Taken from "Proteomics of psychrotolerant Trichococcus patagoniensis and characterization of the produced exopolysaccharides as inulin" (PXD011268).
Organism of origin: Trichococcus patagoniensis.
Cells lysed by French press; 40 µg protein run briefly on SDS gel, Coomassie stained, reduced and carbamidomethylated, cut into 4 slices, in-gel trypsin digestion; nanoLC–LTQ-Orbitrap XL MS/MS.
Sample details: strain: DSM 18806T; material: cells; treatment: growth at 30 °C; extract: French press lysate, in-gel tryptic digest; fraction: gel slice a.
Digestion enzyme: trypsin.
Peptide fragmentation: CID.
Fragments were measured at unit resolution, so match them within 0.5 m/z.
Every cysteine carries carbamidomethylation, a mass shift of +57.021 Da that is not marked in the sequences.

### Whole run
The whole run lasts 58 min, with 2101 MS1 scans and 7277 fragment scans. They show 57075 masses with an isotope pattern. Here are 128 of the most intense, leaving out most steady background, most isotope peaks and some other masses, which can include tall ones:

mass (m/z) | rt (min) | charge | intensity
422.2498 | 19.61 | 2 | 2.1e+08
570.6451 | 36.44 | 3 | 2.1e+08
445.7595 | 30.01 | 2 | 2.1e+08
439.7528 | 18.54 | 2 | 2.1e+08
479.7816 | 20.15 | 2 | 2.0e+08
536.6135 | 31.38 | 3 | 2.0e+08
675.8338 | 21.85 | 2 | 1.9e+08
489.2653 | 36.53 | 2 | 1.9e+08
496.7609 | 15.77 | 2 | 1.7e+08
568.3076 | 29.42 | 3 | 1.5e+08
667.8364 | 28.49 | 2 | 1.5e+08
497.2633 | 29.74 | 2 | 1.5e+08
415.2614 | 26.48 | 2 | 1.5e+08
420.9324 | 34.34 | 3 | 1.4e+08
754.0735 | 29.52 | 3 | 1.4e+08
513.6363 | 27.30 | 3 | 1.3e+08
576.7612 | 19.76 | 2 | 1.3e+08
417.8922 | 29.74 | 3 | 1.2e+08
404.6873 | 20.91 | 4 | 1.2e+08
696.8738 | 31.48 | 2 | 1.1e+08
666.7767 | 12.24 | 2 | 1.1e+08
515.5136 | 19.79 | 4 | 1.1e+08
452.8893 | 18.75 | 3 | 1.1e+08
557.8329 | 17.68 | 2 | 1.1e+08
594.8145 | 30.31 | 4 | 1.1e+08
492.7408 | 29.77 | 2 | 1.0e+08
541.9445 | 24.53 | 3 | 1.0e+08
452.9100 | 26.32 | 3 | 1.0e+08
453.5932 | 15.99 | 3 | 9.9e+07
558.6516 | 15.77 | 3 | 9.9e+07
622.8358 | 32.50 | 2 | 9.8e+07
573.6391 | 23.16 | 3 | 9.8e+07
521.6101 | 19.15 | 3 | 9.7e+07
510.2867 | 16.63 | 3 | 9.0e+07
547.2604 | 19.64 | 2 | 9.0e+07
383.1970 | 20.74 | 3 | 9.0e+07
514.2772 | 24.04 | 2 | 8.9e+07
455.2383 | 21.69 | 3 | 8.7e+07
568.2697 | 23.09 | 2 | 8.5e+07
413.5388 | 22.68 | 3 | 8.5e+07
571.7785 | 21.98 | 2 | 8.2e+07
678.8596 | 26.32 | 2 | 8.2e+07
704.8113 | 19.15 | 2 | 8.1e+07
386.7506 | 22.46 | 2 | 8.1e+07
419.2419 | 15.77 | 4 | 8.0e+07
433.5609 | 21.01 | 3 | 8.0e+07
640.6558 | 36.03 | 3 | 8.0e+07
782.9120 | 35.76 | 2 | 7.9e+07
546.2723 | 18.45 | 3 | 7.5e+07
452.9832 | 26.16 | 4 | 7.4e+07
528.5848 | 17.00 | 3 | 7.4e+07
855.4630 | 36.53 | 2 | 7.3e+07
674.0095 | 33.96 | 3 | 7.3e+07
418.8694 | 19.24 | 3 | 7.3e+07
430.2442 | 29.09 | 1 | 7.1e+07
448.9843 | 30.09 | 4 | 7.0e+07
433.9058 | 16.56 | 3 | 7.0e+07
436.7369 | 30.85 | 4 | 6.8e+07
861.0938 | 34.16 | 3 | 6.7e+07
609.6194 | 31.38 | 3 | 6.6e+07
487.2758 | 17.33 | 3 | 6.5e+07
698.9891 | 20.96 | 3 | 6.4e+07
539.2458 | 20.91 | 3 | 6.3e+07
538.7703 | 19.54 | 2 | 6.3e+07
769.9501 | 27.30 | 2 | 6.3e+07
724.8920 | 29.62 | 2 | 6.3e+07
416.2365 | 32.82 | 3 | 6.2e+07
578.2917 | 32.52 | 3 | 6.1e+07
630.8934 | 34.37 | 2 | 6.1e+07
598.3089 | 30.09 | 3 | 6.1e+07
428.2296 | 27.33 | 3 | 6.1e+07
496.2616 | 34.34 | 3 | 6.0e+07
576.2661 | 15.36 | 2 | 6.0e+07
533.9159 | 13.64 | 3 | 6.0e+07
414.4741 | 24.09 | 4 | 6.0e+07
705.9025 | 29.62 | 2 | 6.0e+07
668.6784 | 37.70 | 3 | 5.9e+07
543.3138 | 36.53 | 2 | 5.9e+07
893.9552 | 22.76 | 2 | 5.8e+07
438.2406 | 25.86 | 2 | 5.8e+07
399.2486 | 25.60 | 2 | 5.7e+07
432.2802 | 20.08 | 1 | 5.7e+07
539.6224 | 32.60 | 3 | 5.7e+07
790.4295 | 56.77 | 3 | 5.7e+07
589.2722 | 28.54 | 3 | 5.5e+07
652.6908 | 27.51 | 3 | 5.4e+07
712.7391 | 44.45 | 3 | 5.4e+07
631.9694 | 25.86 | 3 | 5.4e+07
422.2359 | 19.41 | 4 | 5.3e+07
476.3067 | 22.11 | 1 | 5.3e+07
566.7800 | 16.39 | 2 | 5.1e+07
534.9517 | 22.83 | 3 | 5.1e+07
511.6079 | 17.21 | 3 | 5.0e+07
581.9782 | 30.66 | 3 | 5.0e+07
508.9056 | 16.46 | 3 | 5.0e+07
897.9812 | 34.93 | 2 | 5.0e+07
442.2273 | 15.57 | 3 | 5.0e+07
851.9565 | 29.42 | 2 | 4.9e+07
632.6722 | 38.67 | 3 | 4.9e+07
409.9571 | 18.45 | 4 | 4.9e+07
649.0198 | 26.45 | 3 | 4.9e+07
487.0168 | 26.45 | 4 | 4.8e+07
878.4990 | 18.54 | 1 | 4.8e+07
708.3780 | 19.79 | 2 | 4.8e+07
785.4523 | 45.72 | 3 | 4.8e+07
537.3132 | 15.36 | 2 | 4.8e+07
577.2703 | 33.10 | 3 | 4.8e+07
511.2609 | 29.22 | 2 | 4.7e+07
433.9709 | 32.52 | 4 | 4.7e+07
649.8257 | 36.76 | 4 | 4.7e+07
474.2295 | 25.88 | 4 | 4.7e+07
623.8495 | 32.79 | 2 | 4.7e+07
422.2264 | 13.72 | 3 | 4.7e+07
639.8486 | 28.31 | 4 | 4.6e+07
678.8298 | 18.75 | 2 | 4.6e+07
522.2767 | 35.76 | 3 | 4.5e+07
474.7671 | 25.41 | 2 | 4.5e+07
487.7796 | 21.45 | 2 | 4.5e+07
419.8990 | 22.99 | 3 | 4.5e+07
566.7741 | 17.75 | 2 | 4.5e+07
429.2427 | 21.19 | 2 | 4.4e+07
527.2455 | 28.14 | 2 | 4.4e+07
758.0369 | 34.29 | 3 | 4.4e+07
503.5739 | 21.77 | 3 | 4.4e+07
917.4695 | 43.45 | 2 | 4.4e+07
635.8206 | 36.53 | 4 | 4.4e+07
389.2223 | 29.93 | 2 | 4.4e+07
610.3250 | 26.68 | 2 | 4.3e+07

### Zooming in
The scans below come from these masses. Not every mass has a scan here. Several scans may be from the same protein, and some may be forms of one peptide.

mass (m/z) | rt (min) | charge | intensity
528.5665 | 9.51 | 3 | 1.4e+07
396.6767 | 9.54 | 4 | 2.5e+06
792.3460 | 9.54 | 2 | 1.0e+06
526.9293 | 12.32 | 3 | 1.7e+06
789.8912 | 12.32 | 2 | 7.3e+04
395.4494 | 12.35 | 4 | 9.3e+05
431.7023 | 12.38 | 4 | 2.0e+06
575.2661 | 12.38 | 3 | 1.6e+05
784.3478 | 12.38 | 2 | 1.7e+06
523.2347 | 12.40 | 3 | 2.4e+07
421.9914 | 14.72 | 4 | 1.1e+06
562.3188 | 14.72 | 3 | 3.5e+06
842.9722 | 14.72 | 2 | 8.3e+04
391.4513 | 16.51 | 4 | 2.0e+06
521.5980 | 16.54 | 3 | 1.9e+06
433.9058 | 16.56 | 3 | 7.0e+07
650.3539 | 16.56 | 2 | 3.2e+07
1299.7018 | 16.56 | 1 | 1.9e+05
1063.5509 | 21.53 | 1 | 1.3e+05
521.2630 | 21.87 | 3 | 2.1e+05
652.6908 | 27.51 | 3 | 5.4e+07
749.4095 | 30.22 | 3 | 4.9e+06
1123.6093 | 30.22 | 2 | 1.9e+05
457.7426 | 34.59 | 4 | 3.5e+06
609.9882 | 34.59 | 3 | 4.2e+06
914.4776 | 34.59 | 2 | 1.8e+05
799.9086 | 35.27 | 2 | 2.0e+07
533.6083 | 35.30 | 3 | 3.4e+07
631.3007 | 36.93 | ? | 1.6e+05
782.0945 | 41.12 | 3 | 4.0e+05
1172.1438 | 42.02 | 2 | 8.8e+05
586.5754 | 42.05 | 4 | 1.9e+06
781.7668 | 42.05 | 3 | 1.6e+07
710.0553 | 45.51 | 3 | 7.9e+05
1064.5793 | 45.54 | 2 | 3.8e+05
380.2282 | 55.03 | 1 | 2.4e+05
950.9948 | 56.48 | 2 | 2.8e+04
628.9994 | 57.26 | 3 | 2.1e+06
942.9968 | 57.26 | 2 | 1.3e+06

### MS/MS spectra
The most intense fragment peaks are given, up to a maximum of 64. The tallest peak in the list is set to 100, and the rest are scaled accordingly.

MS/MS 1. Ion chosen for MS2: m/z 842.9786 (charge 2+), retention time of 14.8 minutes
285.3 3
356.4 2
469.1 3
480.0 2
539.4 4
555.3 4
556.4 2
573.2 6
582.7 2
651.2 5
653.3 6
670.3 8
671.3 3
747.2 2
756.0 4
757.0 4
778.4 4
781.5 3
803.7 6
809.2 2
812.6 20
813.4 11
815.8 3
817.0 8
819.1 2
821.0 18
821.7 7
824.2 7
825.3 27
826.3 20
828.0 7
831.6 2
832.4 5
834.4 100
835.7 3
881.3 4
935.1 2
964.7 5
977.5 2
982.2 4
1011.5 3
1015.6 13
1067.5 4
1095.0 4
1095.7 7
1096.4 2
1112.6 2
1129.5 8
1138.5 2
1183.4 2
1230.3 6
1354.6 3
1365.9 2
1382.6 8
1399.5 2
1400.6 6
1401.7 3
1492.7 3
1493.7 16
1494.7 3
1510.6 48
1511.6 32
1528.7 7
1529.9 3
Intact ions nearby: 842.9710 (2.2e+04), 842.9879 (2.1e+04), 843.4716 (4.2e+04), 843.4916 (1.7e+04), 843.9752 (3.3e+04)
Peak annotations: y9 = 1015.6, y10 +N = 1129.5, y13 +AVT = 1400.6, y14 +Q = 1528.7, b6 = 670.3, b8 +PN = 881.3, b9 +T = 982.2, b13 = 1382.6, b14 +K = 1510.6, y5-NH3 = 573.2, y10-NH3 = 1112.6, b6-NH3 = 653.3, b14-H2O = 1492.7, b14-NH3 = 1493.7, a10 = 1067.5, a13 = 1354.6, b6 isotope = 671.3, y13 isotope = 1401.7, b14-NH3 isotope = 1494.7, b14 isotope = 1511.6, y14 isotope = 1529.9
First choice: RQAVTNPNTISSIKR, near certain
Protein: Chaperone protein DnaK (dnaK, A0A2T5ILN3)

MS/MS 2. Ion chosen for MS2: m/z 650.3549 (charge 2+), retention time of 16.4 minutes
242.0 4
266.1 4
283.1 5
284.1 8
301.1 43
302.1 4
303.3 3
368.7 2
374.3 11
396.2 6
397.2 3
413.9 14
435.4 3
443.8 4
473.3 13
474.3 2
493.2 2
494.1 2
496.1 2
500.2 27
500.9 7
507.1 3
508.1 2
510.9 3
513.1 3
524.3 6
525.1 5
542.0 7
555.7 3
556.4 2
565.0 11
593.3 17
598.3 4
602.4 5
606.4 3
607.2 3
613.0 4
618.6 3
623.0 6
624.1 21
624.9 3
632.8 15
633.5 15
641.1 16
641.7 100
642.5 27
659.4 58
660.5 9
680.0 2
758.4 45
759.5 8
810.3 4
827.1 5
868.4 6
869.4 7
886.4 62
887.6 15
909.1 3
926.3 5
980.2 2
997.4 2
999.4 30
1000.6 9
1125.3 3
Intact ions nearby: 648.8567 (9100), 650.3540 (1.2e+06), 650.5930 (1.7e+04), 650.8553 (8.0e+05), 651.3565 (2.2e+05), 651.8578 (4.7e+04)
Peak annotations: y3 +AKR = 374.3, y4 +V = 473.3, y5 +E = 602.4, y6 +G = 659.4, y7 +V = 758.4, y8 +Q = 886.4, y8 2+ = 443.8, y9 +I = 999.4, y9 2+ = 500.2, y10 2+ +E = 565.0, y11 2+ +G = 593.3, b3 +NGE = 301.1, b4 +I = 413.9, b9 = 926.3, b10 +A = 997.4, y8-H2O = 868.4, y8-NH3 = 869.4, b3-H2O = 283.1, b3-NH3 = 284.1, b4-H2O = 396.2, b6-NH3 = 624.1, b8-NH3 = 810.3, precursor-H2O 2+ = 641.7, y4 isotope = 474.3, b6-NH3 isotope = 624.9, y6 isotope = 660.5, y7 isotope = 759.5, y9 isotope = 1000.6
First choice: NGEIQVGEVAKR, near certain
Protein: Chaperone protein DnaK (dnaK, A0A2T5ILN3)

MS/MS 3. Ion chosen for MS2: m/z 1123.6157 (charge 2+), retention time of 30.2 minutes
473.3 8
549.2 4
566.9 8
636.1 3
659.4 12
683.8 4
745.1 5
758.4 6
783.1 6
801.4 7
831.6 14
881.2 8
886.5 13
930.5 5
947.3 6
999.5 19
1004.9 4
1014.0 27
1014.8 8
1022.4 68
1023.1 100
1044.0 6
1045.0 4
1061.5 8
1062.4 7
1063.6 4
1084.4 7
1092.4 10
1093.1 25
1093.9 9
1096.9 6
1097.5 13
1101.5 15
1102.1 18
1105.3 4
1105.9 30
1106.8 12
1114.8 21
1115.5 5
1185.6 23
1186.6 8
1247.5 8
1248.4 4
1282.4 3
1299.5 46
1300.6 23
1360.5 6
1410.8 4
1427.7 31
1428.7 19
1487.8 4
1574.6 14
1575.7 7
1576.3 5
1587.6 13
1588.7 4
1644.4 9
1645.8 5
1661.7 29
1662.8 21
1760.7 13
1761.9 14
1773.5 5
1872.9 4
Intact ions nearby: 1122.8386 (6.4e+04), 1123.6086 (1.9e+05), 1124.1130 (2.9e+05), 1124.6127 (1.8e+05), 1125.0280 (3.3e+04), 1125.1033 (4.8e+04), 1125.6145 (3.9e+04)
Relative to scan 2, the neutral mass is about 946.52 Da heavier. Shared peaks include that scan's y4, y6, y7, y8 and y9. Shifted by that mass: scan 2's b3 to 1247.5 (b12 here), b4 to 1360.5 (b13 here), b9 to 1872.9 (b18 here).
Peak annotations: y4 = 473.3, y6 +GE = 659.4, y7 +V = 758.4, y8 +Q = 886.5, y9 +I = 999.5, y11 +GE = 1185.6, y12 +N = 1299.5, y13 +K = 1427.7, y14 +F = 1574.6, y15 +S = 1661.7, y15 2+ = 831.6, y16 +V = 1760.7, y16 2+ = 881.2, y19 2+ +PSV = 1022.4, b9 = 947.3, b10 +N = 1061.5, b12 +GE = 1247.5, b13 +I = 1360.5, b15 +QV = 1587.6, b18 +GEV = 1872.9, y12-NH3 = 1282.4, y13-NH3 = 1410.8, b8-H2O = 801.4, b11-NH3 = 1101.5, precursor-H2O 2+ = 1114.8, y11 isotope = 1186.6, b12 isotope = 1248.4, y12 isotope = 1300.6, y13 isotope = 1428.7, y14 isotope = 1575.7, b15 isotope = 1588.7, y15 isotope = 1662.8, y16 isotope = 1761.9
First choice: TTPSVVSFKNGEIQVGEVAKR, near certain
Protein: Chaperone protein DnaK (dnaK, A0A2T5ILN3)

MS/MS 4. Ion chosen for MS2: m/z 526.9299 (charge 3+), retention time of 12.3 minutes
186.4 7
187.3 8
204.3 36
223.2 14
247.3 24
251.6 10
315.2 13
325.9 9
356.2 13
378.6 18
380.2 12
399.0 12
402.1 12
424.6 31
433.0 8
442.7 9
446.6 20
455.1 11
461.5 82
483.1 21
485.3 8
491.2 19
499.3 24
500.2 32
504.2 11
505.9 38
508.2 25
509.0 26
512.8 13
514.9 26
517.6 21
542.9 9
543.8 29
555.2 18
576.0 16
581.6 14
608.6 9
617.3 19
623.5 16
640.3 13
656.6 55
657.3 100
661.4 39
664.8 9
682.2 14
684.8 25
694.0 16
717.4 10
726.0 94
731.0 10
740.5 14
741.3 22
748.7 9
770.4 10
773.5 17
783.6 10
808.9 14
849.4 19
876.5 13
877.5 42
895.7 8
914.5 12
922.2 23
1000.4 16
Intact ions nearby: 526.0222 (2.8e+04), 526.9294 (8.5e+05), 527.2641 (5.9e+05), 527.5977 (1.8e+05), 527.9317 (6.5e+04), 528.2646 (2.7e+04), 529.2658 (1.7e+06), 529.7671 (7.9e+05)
Peak annotations: y4 2+ = 247.3, y8 2+ = 461.5, y10 2+ +ID = 576.0, y12 2+ +NG = 661.4, y13 2+ +E = 726.0, b3 2+ +KEN = 186.4, b6 +GID = 657.3, b7 +L = 770.4, b10 2+ +SND = 543.8, b6-NH3 = 640.3
First choice: KENGIDLSNDKM(+15.99)AK, very likely
Protein: Chaperone protein DnaK (dnaK, A0A2T5ILN3)

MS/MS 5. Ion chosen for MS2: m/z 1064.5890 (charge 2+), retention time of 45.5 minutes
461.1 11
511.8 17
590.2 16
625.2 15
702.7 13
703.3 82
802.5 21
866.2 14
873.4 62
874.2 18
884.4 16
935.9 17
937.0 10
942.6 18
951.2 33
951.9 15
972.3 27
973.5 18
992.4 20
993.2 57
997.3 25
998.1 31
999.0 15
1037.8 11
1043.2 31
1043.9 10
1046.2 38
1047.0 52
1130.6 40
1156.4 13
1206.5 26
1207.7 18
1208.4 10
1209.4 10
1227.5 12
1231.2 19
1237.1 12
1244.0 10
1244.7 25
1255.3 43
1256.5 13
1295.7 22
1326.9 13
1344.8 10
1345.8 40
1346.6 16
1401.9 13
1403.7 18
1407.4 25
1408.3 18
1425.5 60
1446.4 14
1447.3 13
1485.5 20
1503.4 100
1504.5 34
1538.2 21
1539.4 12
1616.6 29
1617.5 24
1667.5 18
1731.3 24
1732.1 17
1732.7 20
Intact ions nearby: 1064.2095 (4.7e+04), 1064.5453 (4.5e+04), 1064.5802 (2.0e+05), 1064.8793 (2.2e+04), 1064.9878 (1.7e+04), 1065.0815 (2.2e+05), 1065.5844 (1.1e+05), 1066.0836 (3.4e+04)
Peak annotations: y5 = 461.1, y6 +E = 590.2, y7 +L = 703.3, y9 +AV = 873.4, y10 +V = 972.3, y11 +A = 1043.2, y12 +S = 1130.6, y13 +N = 1244.7, y14 +T = 1345.8, y15 +T = 1446.4, y16 +G = 1503.4, y17 +L = 1616.6, y20 2+ +GID = 951.2, b6 = 625.2, b9 +GTT = 884.4, b10 +N = 998.1, b12 +SA = 1156.4, b13 +V = 1255.3, b15 +AV = 1425.5, b17 +LE = 1667.5, y16-H2O = 1485.5, b9-H2O or y18 2+ = 866.2, y13-NH3 or a13 = 1227.5, y9 isotope = 874.2, b10 isotope = 999.0, b13 isotope = 1256.5, y14 isotope = 1346.6, y15 isotope = 1447.3, y16 isotope = 1504.5, y17 isotope = 1617.5
First choice: IIGIDLGTTNSAVAVLEGGEAK, near certain
Protein: Chaperone protein DnaK (dnaK, A0A2T5ILN3)

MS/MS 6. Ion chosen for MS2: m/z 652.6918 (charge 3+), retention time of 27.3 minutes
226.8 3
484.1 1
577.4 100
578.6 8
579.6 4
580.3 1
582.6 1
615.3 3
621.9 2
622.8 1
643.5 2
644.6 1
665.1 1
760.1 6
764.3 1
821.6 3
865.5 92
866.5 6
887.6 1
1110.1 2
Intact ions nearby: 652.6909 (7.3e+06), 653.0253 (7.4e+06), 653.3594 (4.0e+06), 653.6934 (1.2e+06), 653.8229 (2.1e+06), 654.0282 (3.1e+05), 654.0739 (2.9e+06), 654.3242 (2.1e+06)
Peak annotations: y14 2+ = 760.1, y16 2+ +PN = 865.5, y16 3+ = 577.4, y17 3+ +I = 615.3
First choice: IIPNPEGNRTTPSVVSFK, toss-up
Protein: Chaperone protein DnaK (dnaK, A0A2T5ILN3), if the peptide is right

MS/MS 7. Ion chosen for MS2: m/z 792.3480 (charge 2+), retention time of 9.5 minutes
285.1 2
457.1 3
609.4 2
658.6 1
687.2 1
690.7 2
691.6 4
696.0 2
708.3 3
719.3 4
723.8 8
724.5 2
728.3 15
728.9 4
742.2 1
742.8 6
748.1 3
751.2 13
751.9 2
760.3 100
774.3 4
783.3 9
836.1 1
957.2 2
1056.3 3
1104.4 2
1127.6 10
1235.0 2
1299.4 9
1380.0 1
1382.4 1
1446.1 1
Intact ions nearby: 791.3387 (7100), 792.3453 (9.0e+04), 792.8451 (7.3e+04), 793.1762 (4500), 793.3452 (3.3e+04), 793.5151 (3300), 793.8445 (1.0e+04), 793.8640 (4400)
Peak annotations: y5 = 609.4, y6 +V = 708.3, y9 +GYK = 1056.3, y10 +A = 1127.6, y12 +GD = 1299.4, y13 2+ +M(+15.99) = 723.8, b2 +HM(+15.99) = 285.1, b4 +GD = 457.1, b7 +AGY = 748.1, b10 +KVE = 1104.4, b12 2+ +M(+15.99)E = 690.7, b13 2+ +G = 719.3, precursor-H2O 2+ = 783.3
First choice: HM(+15.99)GDAGYKVEM(+15.99)EGK, near certain
Protein: Chaperone protein DnaK (dnaK, A0A2T5ILN3)

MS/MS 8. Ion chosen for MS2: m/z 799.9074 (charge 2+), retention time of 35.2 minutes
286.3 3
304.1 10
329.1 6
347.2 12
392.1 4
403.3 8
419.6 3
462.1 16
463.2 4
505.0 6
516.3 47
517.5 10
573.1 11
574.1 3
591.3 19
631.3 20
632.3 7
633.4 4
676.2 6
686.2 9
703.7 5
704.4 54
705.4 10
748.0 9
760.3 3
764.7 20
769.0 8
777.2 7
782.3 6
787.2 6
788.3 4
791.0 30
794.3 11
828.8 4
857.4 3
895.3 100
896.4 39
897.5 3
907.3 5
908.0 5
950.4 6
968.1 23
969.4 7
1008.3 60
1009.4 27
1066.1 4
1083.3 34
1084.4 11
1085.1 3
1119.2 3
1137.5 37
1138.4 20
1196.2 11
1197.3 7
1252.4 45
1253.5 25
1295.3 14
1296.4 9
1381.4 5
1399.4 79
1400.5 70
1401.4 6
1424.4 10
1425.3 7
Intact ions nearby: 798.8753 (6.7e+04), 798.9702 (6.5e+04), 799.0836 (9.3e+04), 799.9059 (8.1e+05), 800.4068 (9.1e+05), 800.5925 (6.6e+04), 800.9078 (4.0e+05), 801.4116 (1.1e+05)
Peak annotations: y2 +ER = 304.1, y4 +LV = 516.3, y5 +D = 631.3, y6 +Y = 794.3, y7 +T = 895.3, y8 +I = 1008.3, y9 +E = 1137.5, y10 +D = 1252.4, y11 +F = 1399.4, y12 2+ +K = 764.7, b3 +AKF = 347.2, b4 +D = 462.1, b5 +E = 591.3, b6 +I = 704.4, b8 +TY = 968.1, b9 +D = 1083.3, b10 +L = 1196.2, b11 +V = 1295.3, b12 +E = 1424.4, y11-H2O = 1381.4, b3-H2O = 329.1, b5-H2O = 573.1, b6-H2O = 686.2, b7-H2O = 787.2, b8-H2O = 950.4, a6 = 676.2, precursor-H2O 2+ = 791.0, b4 isotope = 463.2, y5 isotope = 632.3, b6 isotope = 705.4, y7 isotope = 896.4, y8 isotope = 1009.4, b9 isotope = 1084.4, y9 isotope = 1138.4, b10 isotope = 1197.3, y10 isotope = 1253.5, b11 isotope = 1296.4, y11 isotope = 1400.5, b12 isotope = 1425.3
First choice: AKFDEITYDLVER, near certain
Protein: Chaperone protein DnaK (dnaK, A0A2T5ILN3)

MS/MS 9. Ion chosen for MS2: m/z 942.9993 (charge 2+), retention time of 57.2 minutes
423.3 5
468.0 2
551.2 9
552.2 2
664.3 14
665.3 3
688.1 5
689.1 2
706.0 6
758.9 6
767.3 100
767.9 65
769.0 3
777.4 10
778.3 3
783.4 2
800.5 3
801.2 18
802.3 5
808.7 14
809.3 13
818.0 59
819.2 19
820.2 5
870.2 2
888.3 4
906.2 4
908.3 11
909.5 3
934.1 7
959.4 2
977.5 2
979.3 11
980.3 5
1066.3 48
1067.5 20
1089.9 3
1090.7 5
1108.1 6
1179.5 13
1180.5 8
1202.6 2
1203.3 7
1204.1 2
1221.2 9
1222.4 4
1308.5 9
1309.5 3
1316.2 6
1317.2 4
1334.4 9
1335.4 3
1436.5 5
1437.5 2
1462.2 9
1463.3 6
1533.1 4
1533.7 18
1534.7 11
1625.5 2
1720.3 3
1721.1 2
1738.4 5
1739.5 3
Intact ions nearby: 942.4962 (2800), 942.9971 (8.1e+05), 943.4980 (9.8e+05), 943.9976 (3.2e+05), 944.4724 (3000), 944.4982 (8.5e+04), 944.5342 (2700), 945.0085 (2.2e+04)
Peak annotations: y3 +YLK = 423.3, y4 +Q = 551.2, y5 +L = 664.3, y6 +I = 777.4, y7 +M = 908.3, y8 +A = 979.3, y9 +S = 1066.3, y10 +I = 1179.5, y11 +E = 1308.5, y12 +Q = 1436.5, y13 +P = 1533.7, y13 2+ = 767.3, y14 2+ +T = 818.0, b6 = 706.0, b8 +IS = 906.2, b11 +AMI = 1221.2, b12 +L = 1334.4, b14 +QY = 1625.5, y14-H2O 2+ = 808.7, b6-H2O = 688.1, b7-H2O = 801.2, b8-H2O = 888.3, b9-H2O = 959.4, b11-H2O = 1203.3, y4 isotope = 552.2, y5 isotope = 665.3, y6 isotope = 778.3, y7 isotope = 909.5, y8 isotope = 980.3, y10 isotope = 1180.5, b11-H2O isotope = 1204.1, b11 isotope = 1222.4, y11 isotope = 1309.5, b12 isotope = 1335.4, y12 isotope = 1437.5, y13 isotope = 1534.7
First choice: SYTPQEISAMILQYLK, near certain
Protein: Chaperone protein DnaK (dnaK, A0A2T5ILN3)

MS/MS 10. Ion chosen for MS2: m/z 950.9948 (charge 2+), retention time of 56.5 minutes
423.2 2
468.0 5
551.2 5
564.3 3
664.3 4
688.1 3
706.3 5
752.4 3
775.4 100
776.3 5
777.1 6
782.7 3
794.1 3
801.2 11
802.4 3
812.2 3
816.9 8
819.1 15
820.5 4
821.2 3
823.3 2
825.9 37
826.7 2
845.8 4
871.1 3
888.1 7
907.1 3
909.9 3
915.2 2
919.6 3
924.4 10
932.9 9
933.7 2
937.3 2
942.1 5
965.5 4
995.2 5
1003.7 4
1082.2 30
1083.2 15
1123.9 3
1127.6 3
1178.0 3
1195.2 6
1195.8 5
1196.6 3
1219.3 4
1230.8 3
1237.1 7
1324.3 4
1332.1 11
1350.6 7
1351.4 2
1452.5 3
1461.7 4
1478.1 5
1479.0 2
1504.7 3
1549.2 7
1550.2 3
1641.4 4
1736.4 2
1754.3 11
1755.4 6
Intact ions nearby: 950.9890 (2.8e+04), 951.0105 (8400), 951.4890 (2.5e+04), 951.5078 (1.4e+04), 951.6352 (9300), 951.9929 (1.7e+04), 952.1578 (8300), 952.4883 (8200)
Compared with scan 9, the neutral mass is about 15.99 Da heavier. Shared peaks include scan 9's b6, y3, y4 and y5. Shifted by that mass, divided by the ion's charge: scan 9's b12 to 1350.6, y7 to 924.4, y9 to 1082.2, y12 to 1452.5, y13 2+ to 775.4.
Peak annotations: y3 +YLK = 423.2, y4 +Q = 551.2, y5 +L = 664.3, y7 +M(+15.99)I = 924.4, y9 +SA = 1082.2, y12 +QEI = 1452.5, y13 2+ +P = 775.4, y14 2+ +T = 825.9, b6 = 706.3, b7 +I = 819.1, b12 = 1350.6, b6-H2O = 688.1, b7-H2O = 801.2, b11-H2O = 1219.3, b7-H2O isotope = 802.4, y9 isotope = 1083.2, b12 isotope = 1351.4
First choice: SYTPQEISAM(+15.99)ILQYLK, near certain
Protein: Chaperone protein DnaK (dnaK, A0A2T5ILN3)

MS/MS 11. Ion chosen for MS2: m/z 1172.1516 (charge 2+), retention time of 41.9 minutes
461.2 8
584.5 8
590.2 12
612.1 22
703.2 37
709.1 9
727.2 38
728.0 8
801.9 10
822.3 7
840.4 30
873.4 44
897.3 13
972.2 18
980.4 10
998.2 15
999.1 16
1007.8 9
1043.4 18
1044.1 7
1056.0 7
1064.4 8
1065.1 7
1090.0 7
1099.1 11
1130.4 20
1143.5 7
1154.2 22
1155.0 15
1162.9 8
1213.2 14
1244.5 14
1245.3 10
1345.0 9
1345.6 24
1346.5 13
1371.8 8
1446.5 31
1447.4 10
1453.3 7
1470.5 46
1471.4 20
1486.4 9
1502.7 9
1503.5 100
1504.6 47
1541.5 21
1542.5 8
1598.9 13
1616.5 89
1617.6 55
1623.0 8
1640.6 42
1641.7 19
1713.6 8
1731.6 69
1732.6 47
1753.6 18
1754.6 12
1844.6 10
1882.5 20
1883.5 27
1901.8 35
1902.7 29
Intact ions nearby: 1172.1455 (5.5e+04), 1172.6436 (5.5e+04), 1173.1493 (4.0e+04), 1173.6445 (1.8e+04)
Relative to scan 5, the neutral mass is about 215.13 Da heavier. Recurring here: scan 5's y10, y11, y12, y13, y14, y15, y16 and y17. Shifted by that mass: scan 5's b6 to 840.4 (b8 here), b12 to 1371.8 (b14 here), b13 to 1470.5 (b15 here), b15 to 1640.6 (b17 here).
Peak annotations: y5 = 461.2, y6 +E = 590.2, y7 +L = 703.2, y9 +AV = 873.4, y10 +V = 972.2, y11 +A = 1043.4, y12 +S = 1130.4, y13 +N = 1244.5, y14 +T = 1345.6, y15 +T = 1446.5, y16 +G = 1503.5, y17 +L = 1616.5, y18 +D = 1731.6, y19 +I = 1844.6, y20 +G = 1901.8, y21 2+ +I = 1007.8, y22 2+ +I = 1064.4, b6 = 612.1, b7 +D = 727.2, b8 +L = 840.4, b9 +G = 897.3, b10 +T = 998.2, b14 = 1371.8, b15 +V = 1470.5, b16 +A = 1541.5, b17 +V = 1640.6, b18 +L = 1753.6, y18-H2O = 1713.6, b7-H2O = 709.1, b8-H2O = 822.3, b10-H2O = 980.4, b23-H2O 2+ = 1090.0, b21 2+ or y21-H2O 2+ = 999.1, precursor-H2O 2+ = 1162.9, b7 isotope = 728.0, y13 isotope = 1245.3, y14 isotope = 1346.5, y15 isotope = 1447.4, b15 isotope = 1471.4, y16 isotope = 1504.6, b16 isotope = 1542.5, y17 isotope = 1617.6, b17 isotope = 1641.7, y18 isotope = 1732.6, b18 isotope = 1754.6, y20 isotope = 1902.7
First choice: SKIIGIDLGTTNSAVAVLEGGEAK, near certain
Protein: Chaperone protein DnaK (dnaK, A0A2T5ILN3)

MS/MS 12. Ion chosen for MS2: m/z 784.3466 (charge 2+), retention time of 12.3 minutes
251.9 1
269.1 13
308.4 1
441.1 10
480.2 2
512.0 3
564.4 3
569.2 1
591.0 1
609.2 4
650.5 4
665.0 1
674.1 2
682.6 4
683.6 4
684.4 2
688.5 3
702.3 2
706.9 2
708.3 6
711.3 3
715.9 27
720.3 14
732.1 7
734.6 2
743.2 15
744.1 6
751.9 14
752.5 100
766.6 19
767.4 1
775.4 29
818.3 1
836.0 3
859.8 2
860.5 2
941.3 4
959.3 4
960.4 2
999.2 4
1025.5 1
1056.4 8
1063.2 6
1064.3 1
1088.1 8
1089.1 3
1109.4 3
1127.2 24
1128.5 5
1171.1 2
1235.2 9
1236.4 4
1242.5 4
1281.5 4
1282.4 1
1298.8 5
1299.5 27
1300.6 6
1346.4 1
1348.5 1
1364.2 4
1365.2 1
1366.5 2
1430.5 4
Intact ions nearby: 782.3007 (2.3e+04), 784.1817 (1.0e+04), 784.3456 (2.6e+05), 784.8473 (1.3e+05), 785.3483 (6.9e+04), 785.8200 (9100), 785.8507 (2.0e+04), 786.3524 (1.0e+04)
Compared with scan 7, the neutral mass is about 16.00 Da lighter. Shared peaks include that scan's y5, y6, y9, y10 and y12. Moved by the same mass, divided by the ion's charge: that scan's b2 to 269.1, b4 to 441.1, b7 to 732.1, b10 to 1088.1, y13 2+ to 715.9.
Peak annotations: y5 = 609.2, y6 +V = 708.3, y8 +YK = 999.2, y9 +G = 1056.4, y10 +A = 1127.2, y10 2+ = 564.4, y11 +D = 1242.5, y12 +G = 1299.5, y12 2+ = 650.5, y13 +M = 1430.5, y13 2+ = 715.9, b2 +HM = 269.1, b4 +GD = 441.1, b5 +A = 512.0, b7 +GY = 732.1, b8 +K = 860.5, b9 +V = 959.3, b10 +E = 1088.1, b11 +M(+15.99) = 1235.2, y10-H2O = 1109.4, y12-H2O = 1281.5, b9-H2O = 941.3, precursor-H2O 2+ = 775.4, b9 isotope = 960.4, b10 isotope = 1089.1, b11 isotope = 1236.4, y12 isotope = 1300.6
First choice: HMGDAGYKVEM(+15.99)EGK, near certain
Protein: Chaperone protein DnaK (dnaK, A0A2T5ILN3)

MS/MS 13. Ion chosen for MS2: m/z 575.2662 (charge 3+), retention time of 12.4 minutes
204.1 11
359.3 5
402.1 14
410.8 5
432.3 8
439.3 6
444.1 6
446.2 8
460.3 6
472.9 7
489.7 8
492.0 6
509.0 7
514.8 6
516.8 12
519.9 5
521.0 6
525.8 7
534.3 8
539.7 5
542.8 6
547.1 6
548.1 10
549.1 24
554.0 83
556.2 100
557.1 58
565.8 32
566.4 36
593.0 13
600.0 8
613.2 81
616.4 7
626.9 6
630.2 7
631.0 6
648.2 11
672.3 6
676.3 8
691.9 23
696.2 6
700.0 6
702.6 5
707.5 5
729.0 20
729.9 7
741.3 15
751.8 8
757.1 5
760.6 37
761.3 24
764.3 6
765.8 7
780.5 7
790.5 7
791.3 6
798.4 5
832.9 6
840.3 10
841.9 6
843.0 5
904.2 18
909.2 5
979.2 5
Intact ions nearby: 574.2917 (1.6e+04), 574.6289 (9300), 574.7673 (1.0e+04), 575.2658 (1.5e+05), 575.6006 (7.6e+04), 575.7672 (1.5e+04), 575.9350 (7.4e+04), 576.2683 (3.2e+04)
Peak annotations: y2 +GK = 204.1, y5 +EME = 593.0, y6 +V = 691.9, y7 2+ +K = 410.8, y10 2+ +AGY = 556.2, b5 = 613.2, b7 +AG = 741.3, b8 +Y = 904.2, b9 2+ +K = 516.8, b10 2+ +V = 566.4, b12 2+ +EM = 696.2, b13 2+ +E = 760.6, y4-H2O = 446.2, b13-H2O 2+ = 751.8, y7-NH3 2+ or y7-H2O 2+ = 402.1
First choice: RHM(+15.99)GDAGYKVEMEGK, near certain
Protein: Chaperone protein DnaK (dnaK, A0A2T5ILN3)

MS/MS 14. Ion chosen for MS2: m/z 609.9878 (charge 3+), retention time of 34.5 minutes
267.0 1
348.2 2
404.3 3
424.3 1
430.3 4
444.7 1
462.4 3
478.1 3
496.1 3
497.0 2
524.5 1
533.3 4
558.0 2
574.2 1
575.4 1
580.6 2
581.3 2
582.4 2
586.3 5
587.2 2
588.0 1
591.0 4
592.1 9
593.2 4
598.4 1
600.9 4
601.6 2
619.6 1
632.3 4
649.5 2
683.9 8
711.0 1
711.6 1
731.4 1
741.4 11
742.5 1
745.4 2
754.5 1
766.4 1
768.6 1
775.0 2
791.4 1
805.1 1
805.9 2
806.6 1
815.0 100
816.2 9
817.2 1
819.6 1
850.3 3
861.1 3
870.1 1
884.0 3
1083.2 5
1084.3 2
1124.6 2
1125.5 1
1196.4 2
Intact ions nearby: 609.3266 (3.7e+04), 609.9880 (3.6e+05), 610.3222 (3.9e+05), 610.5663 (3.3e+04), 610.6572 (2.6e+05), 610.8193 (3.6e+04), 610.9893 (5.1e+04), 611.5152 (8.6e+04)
Compared with scan 8, the neutral mass is about 229.14 Da heavier. Shared peaks include that scan's b4 and b10. Shifted by that mass: that scan's y2 to 533.3 (y4 here), y7 to 1124.6 (y9 here).
Peak annotations: y3 +RTK = 404.3, y4 +E = 533.3, y5 +V = 632.3, y9 = 1124.6, y11 2+ +EI = 683.9, y12 2+ +D = 741.4, y13 2+ +F = 815.0, y14 3+ +K = 586.3, b4 = 462.4, b10 = 1196.4, y9 isotope = 1125.5
First choice: AKFDEITYDLVERTK, near certain
Protein: Chaperone protein DnaK (dnaK, A0A2T5ILN3)

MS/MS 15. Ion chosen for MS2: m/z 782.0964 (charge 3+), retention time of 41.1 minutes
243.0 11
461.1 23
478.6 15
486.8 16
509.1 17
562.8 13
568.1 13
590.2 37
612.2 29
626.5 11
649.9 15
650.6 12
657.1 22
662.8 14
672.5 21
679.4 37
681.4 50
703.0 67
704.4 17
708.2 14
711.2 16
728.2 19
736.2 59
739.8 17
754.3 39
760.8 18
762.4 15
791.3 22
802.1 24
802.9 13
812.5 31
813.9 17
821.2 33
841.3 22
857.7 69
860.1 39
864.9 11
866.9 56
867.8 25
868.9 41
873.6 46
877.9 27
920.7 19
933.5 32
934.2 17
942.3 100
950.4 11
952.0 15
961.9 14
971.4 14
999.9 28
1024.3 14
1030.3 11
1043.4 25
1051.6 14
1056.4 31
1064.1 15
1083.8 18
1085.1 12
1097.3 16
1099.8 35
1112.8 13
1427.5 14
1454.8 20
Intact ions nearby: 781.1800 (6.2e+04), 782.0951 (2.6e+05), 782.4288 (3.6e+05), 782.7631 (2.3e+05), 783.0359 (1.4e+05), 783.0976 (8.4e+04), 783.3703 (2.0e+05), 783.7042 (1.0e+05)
Peak annotations: y5 = 461.1, y6 +E = 590.2, y7 +L = 703.0, y8 +V = 802.1, y9 +A = 873.6, y10 2+ +V = 486.8, y11 +A = 1043.4, y18 2+ = 866.9, y20 2+ +GI = 952.0, b6 = 612.2, b15 2+ = 736.2, b17 2+ +AV = 821.2, b18 2+ +L = 877.9, b19 2+ +E = 942.3, b20 2+ +G = 971.4, b22 2+ +GE = 1064.1, b23 2+ +A = 1099.8, b18-H2O 2+ = 868.9, b19-H2O 2+ = 933.5, b20-H2O 2+ = 961.9, b17-H2O 2+ or a8 = 812.5
First choice: SKIIGIDLGTTN(+0.98)SAVAVLEGGEAK, long shot
Protein: Chaperone protein DnaK (dnaK, A0A2T5ILN3), if the peptide is right

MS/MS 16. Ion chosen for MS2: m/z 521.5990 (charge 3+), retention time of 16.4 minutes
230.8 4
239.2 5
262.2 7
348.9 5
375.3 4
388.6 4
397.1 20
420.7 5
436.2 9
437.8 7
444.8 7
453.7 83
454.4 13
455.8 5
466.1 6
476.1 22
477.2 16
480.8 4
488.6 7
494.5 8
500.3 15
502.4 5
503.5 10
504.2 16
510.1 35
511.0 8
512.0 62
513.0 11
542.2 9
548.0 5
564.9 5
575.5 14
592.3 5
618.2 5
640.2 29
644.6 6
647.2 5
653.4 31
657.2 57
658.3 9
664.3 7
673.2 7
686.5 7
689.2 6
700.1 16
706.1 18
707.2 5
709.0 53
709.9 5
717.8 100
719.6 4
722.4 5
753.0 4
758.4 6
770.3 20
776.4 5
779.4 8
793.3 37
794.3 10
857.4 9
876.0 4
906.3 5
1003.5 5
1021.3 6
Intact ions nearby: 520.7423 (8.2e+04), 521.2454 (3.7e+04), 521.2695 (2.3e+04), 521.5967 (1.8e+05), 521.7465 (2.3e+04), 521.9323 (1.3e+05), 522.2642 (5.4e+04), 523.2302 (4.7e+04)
Against scan 4, the neutral mass is about 15.99 Da lighter. Recurring here: that scan's b6 and b7. Shifted by that mass, divided by the ion's charge: scan 4's y8 2+ to 453.7, y12 2+ to 653.4, y13 2+ to 717.8.
Peak annotations: y5 = 592.3, y6 +N = 706.1, y7 +S = 793.3, y7 2+ = 397.1, y8 +L = 906.3, y8 2+ = 453.7, y9 +D = 1021.3, y12 2+ +NGI = 653.4, y13 2+ +E = 717.8, b5 = 542.2, b6 +D = 657.2, b7 +L = 770.3, b8 +S = 857.4, b12 2+ = 673.2, b13 2+ +A = 709.0, y6-NH3 = 689.2, b6-NH3 = 640.2, b6 isotope = 658.3, y6 isotope = 707.2, y7 isotope = 794.3
First choice: KENGIDLSNDKMAK, near certain
Protein: Chaperone protein DnaK (dnaK, A0A2T5ILN3)

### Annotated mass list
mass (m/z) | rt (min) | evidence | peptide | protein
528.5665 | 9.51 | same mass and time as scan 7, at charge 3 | HM(+15.99)GDAGYKVEM(+15.99)EGK | dnaK
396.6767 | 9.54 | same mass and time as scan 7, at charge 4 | HM(+15.99)GDAGYKVEM(+15.99)EGK | dnaK
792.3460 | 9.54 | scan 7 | HM(+15.99)GDAGYKVEM(+15.99)EGK | dnaK
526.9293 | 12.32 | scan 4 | KENGIDLSNDKM(+15.99)AK | dnaK
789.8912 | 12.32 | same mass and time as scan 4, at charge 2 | KENGIDLSNDKM(+15.99)AK | dnaK
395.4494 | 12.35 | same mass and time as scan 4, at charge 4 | KENGIDLSNDKM(+15.99)AK | dnaK
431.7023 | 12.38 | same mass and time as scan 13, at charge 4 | RHM(+15.99)GDAGYKVEMEGK | dnaK
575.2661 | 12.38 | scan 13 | RHM(+15.99)GDAGYKVEMEGK | dnaK
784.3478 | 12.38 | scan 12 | HMGDAGYKVEM(+15.99)EGK | dnaK
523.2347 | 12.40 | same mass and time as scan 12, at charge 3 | HMGDAGYKVEM(+15.99)EGK | dnaK
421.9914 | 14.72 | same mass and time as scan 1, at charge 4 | RQAVTNPNTISSIKR | dnaK
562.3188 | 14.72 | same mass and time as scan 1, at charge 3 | RQAVTNPNTISSIKR | dnaK
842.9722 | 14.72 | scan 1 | RQAVTNPNTISSIKR | dnaK
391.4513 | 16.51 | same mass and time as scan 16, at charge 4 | KENGIDLSNDKMAK | dnaK
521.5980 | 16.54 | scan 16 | KENGIDLSNDKMAK | dnaK
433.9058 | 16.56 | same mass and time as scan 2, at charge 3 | NGEIQVGEVAKR | dnaK
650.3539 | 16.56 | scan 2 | NGEIQVGEVAKR | dnaK
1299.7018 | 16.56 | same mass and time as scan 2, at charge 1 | NGEIQVGEVAKR | dnaK
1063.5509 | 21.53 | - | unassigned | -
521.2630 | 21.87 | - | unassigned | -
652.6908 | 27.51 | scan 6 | IIPNPEGNRTTPSVVSFK (uncertain) | dnaK, if the peptide is right
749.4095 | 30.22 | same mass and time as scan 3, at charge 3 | TTPSVVSFKNGEIQVGEVAKR | dnaK
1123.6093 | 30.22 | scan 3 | TTPSVVSFKNGEIQVGEVAKR | dnaK
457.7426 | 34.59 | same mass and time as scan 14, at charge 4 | AKFDEITYDLVERTK | dnaK
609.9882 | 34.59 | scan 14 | AKFDEITYDLVERTK | dnaK
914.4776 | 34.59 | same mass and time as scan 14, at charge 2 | AKFDEITYDLVERTK | dnaK
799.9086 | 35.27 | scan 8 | AKFDEITYDLVER | dnaK
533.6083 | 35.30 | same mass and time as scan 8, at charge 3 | AKFDEITYDLVER | dnaK
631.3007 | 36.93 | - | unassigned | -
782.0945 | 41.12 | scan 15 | SKIIGIDLGTTN(+0.98)SAVAVLEGGEAK (only a guess) | dnaK, if the peptide is right
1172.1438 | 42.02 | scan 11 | SKIIGIDLGTTNSAVAVLEGGEAK | dnaK
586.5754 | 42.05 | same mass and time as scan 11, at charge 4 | SKIIGIDLGTTNSAVAVLEGGEAK | dnaK
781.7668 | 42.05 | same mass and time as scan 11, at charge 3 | SKIIGIDLGTTNSAVAVLEGGEAK | dnaK
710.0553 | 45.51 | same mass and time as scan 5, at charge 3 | IIGIDLGTTNSAVAVLEGGEAK | dnaK
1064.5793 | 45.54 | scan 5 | IIGIDLGTTNSAVAVLEGGEAK | dnaK
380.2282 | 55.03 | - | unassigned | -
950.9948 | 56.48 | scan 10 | SYTPQEISAM(+15.99)ILQYLK | dnaK
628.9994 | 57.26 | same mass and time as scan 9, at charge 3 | SYTPQEISAMILQYLK | dnaK
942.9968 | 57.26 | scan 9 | SYTPQEISAMILQYLK | dnaK

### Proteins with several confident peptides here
- Scans 1, 2, 3, 4, 5, 7, 8, 9, 10, 11, 12, 13, 14 and 16: 11 peptides of Chaperone protein DnaK (dnaK, A0A2T5ILN3). These scans cover residues 2-25, 35-99, 217-230 and 274-288 of its 606 residues. Scans 6 and 15 may belong here too.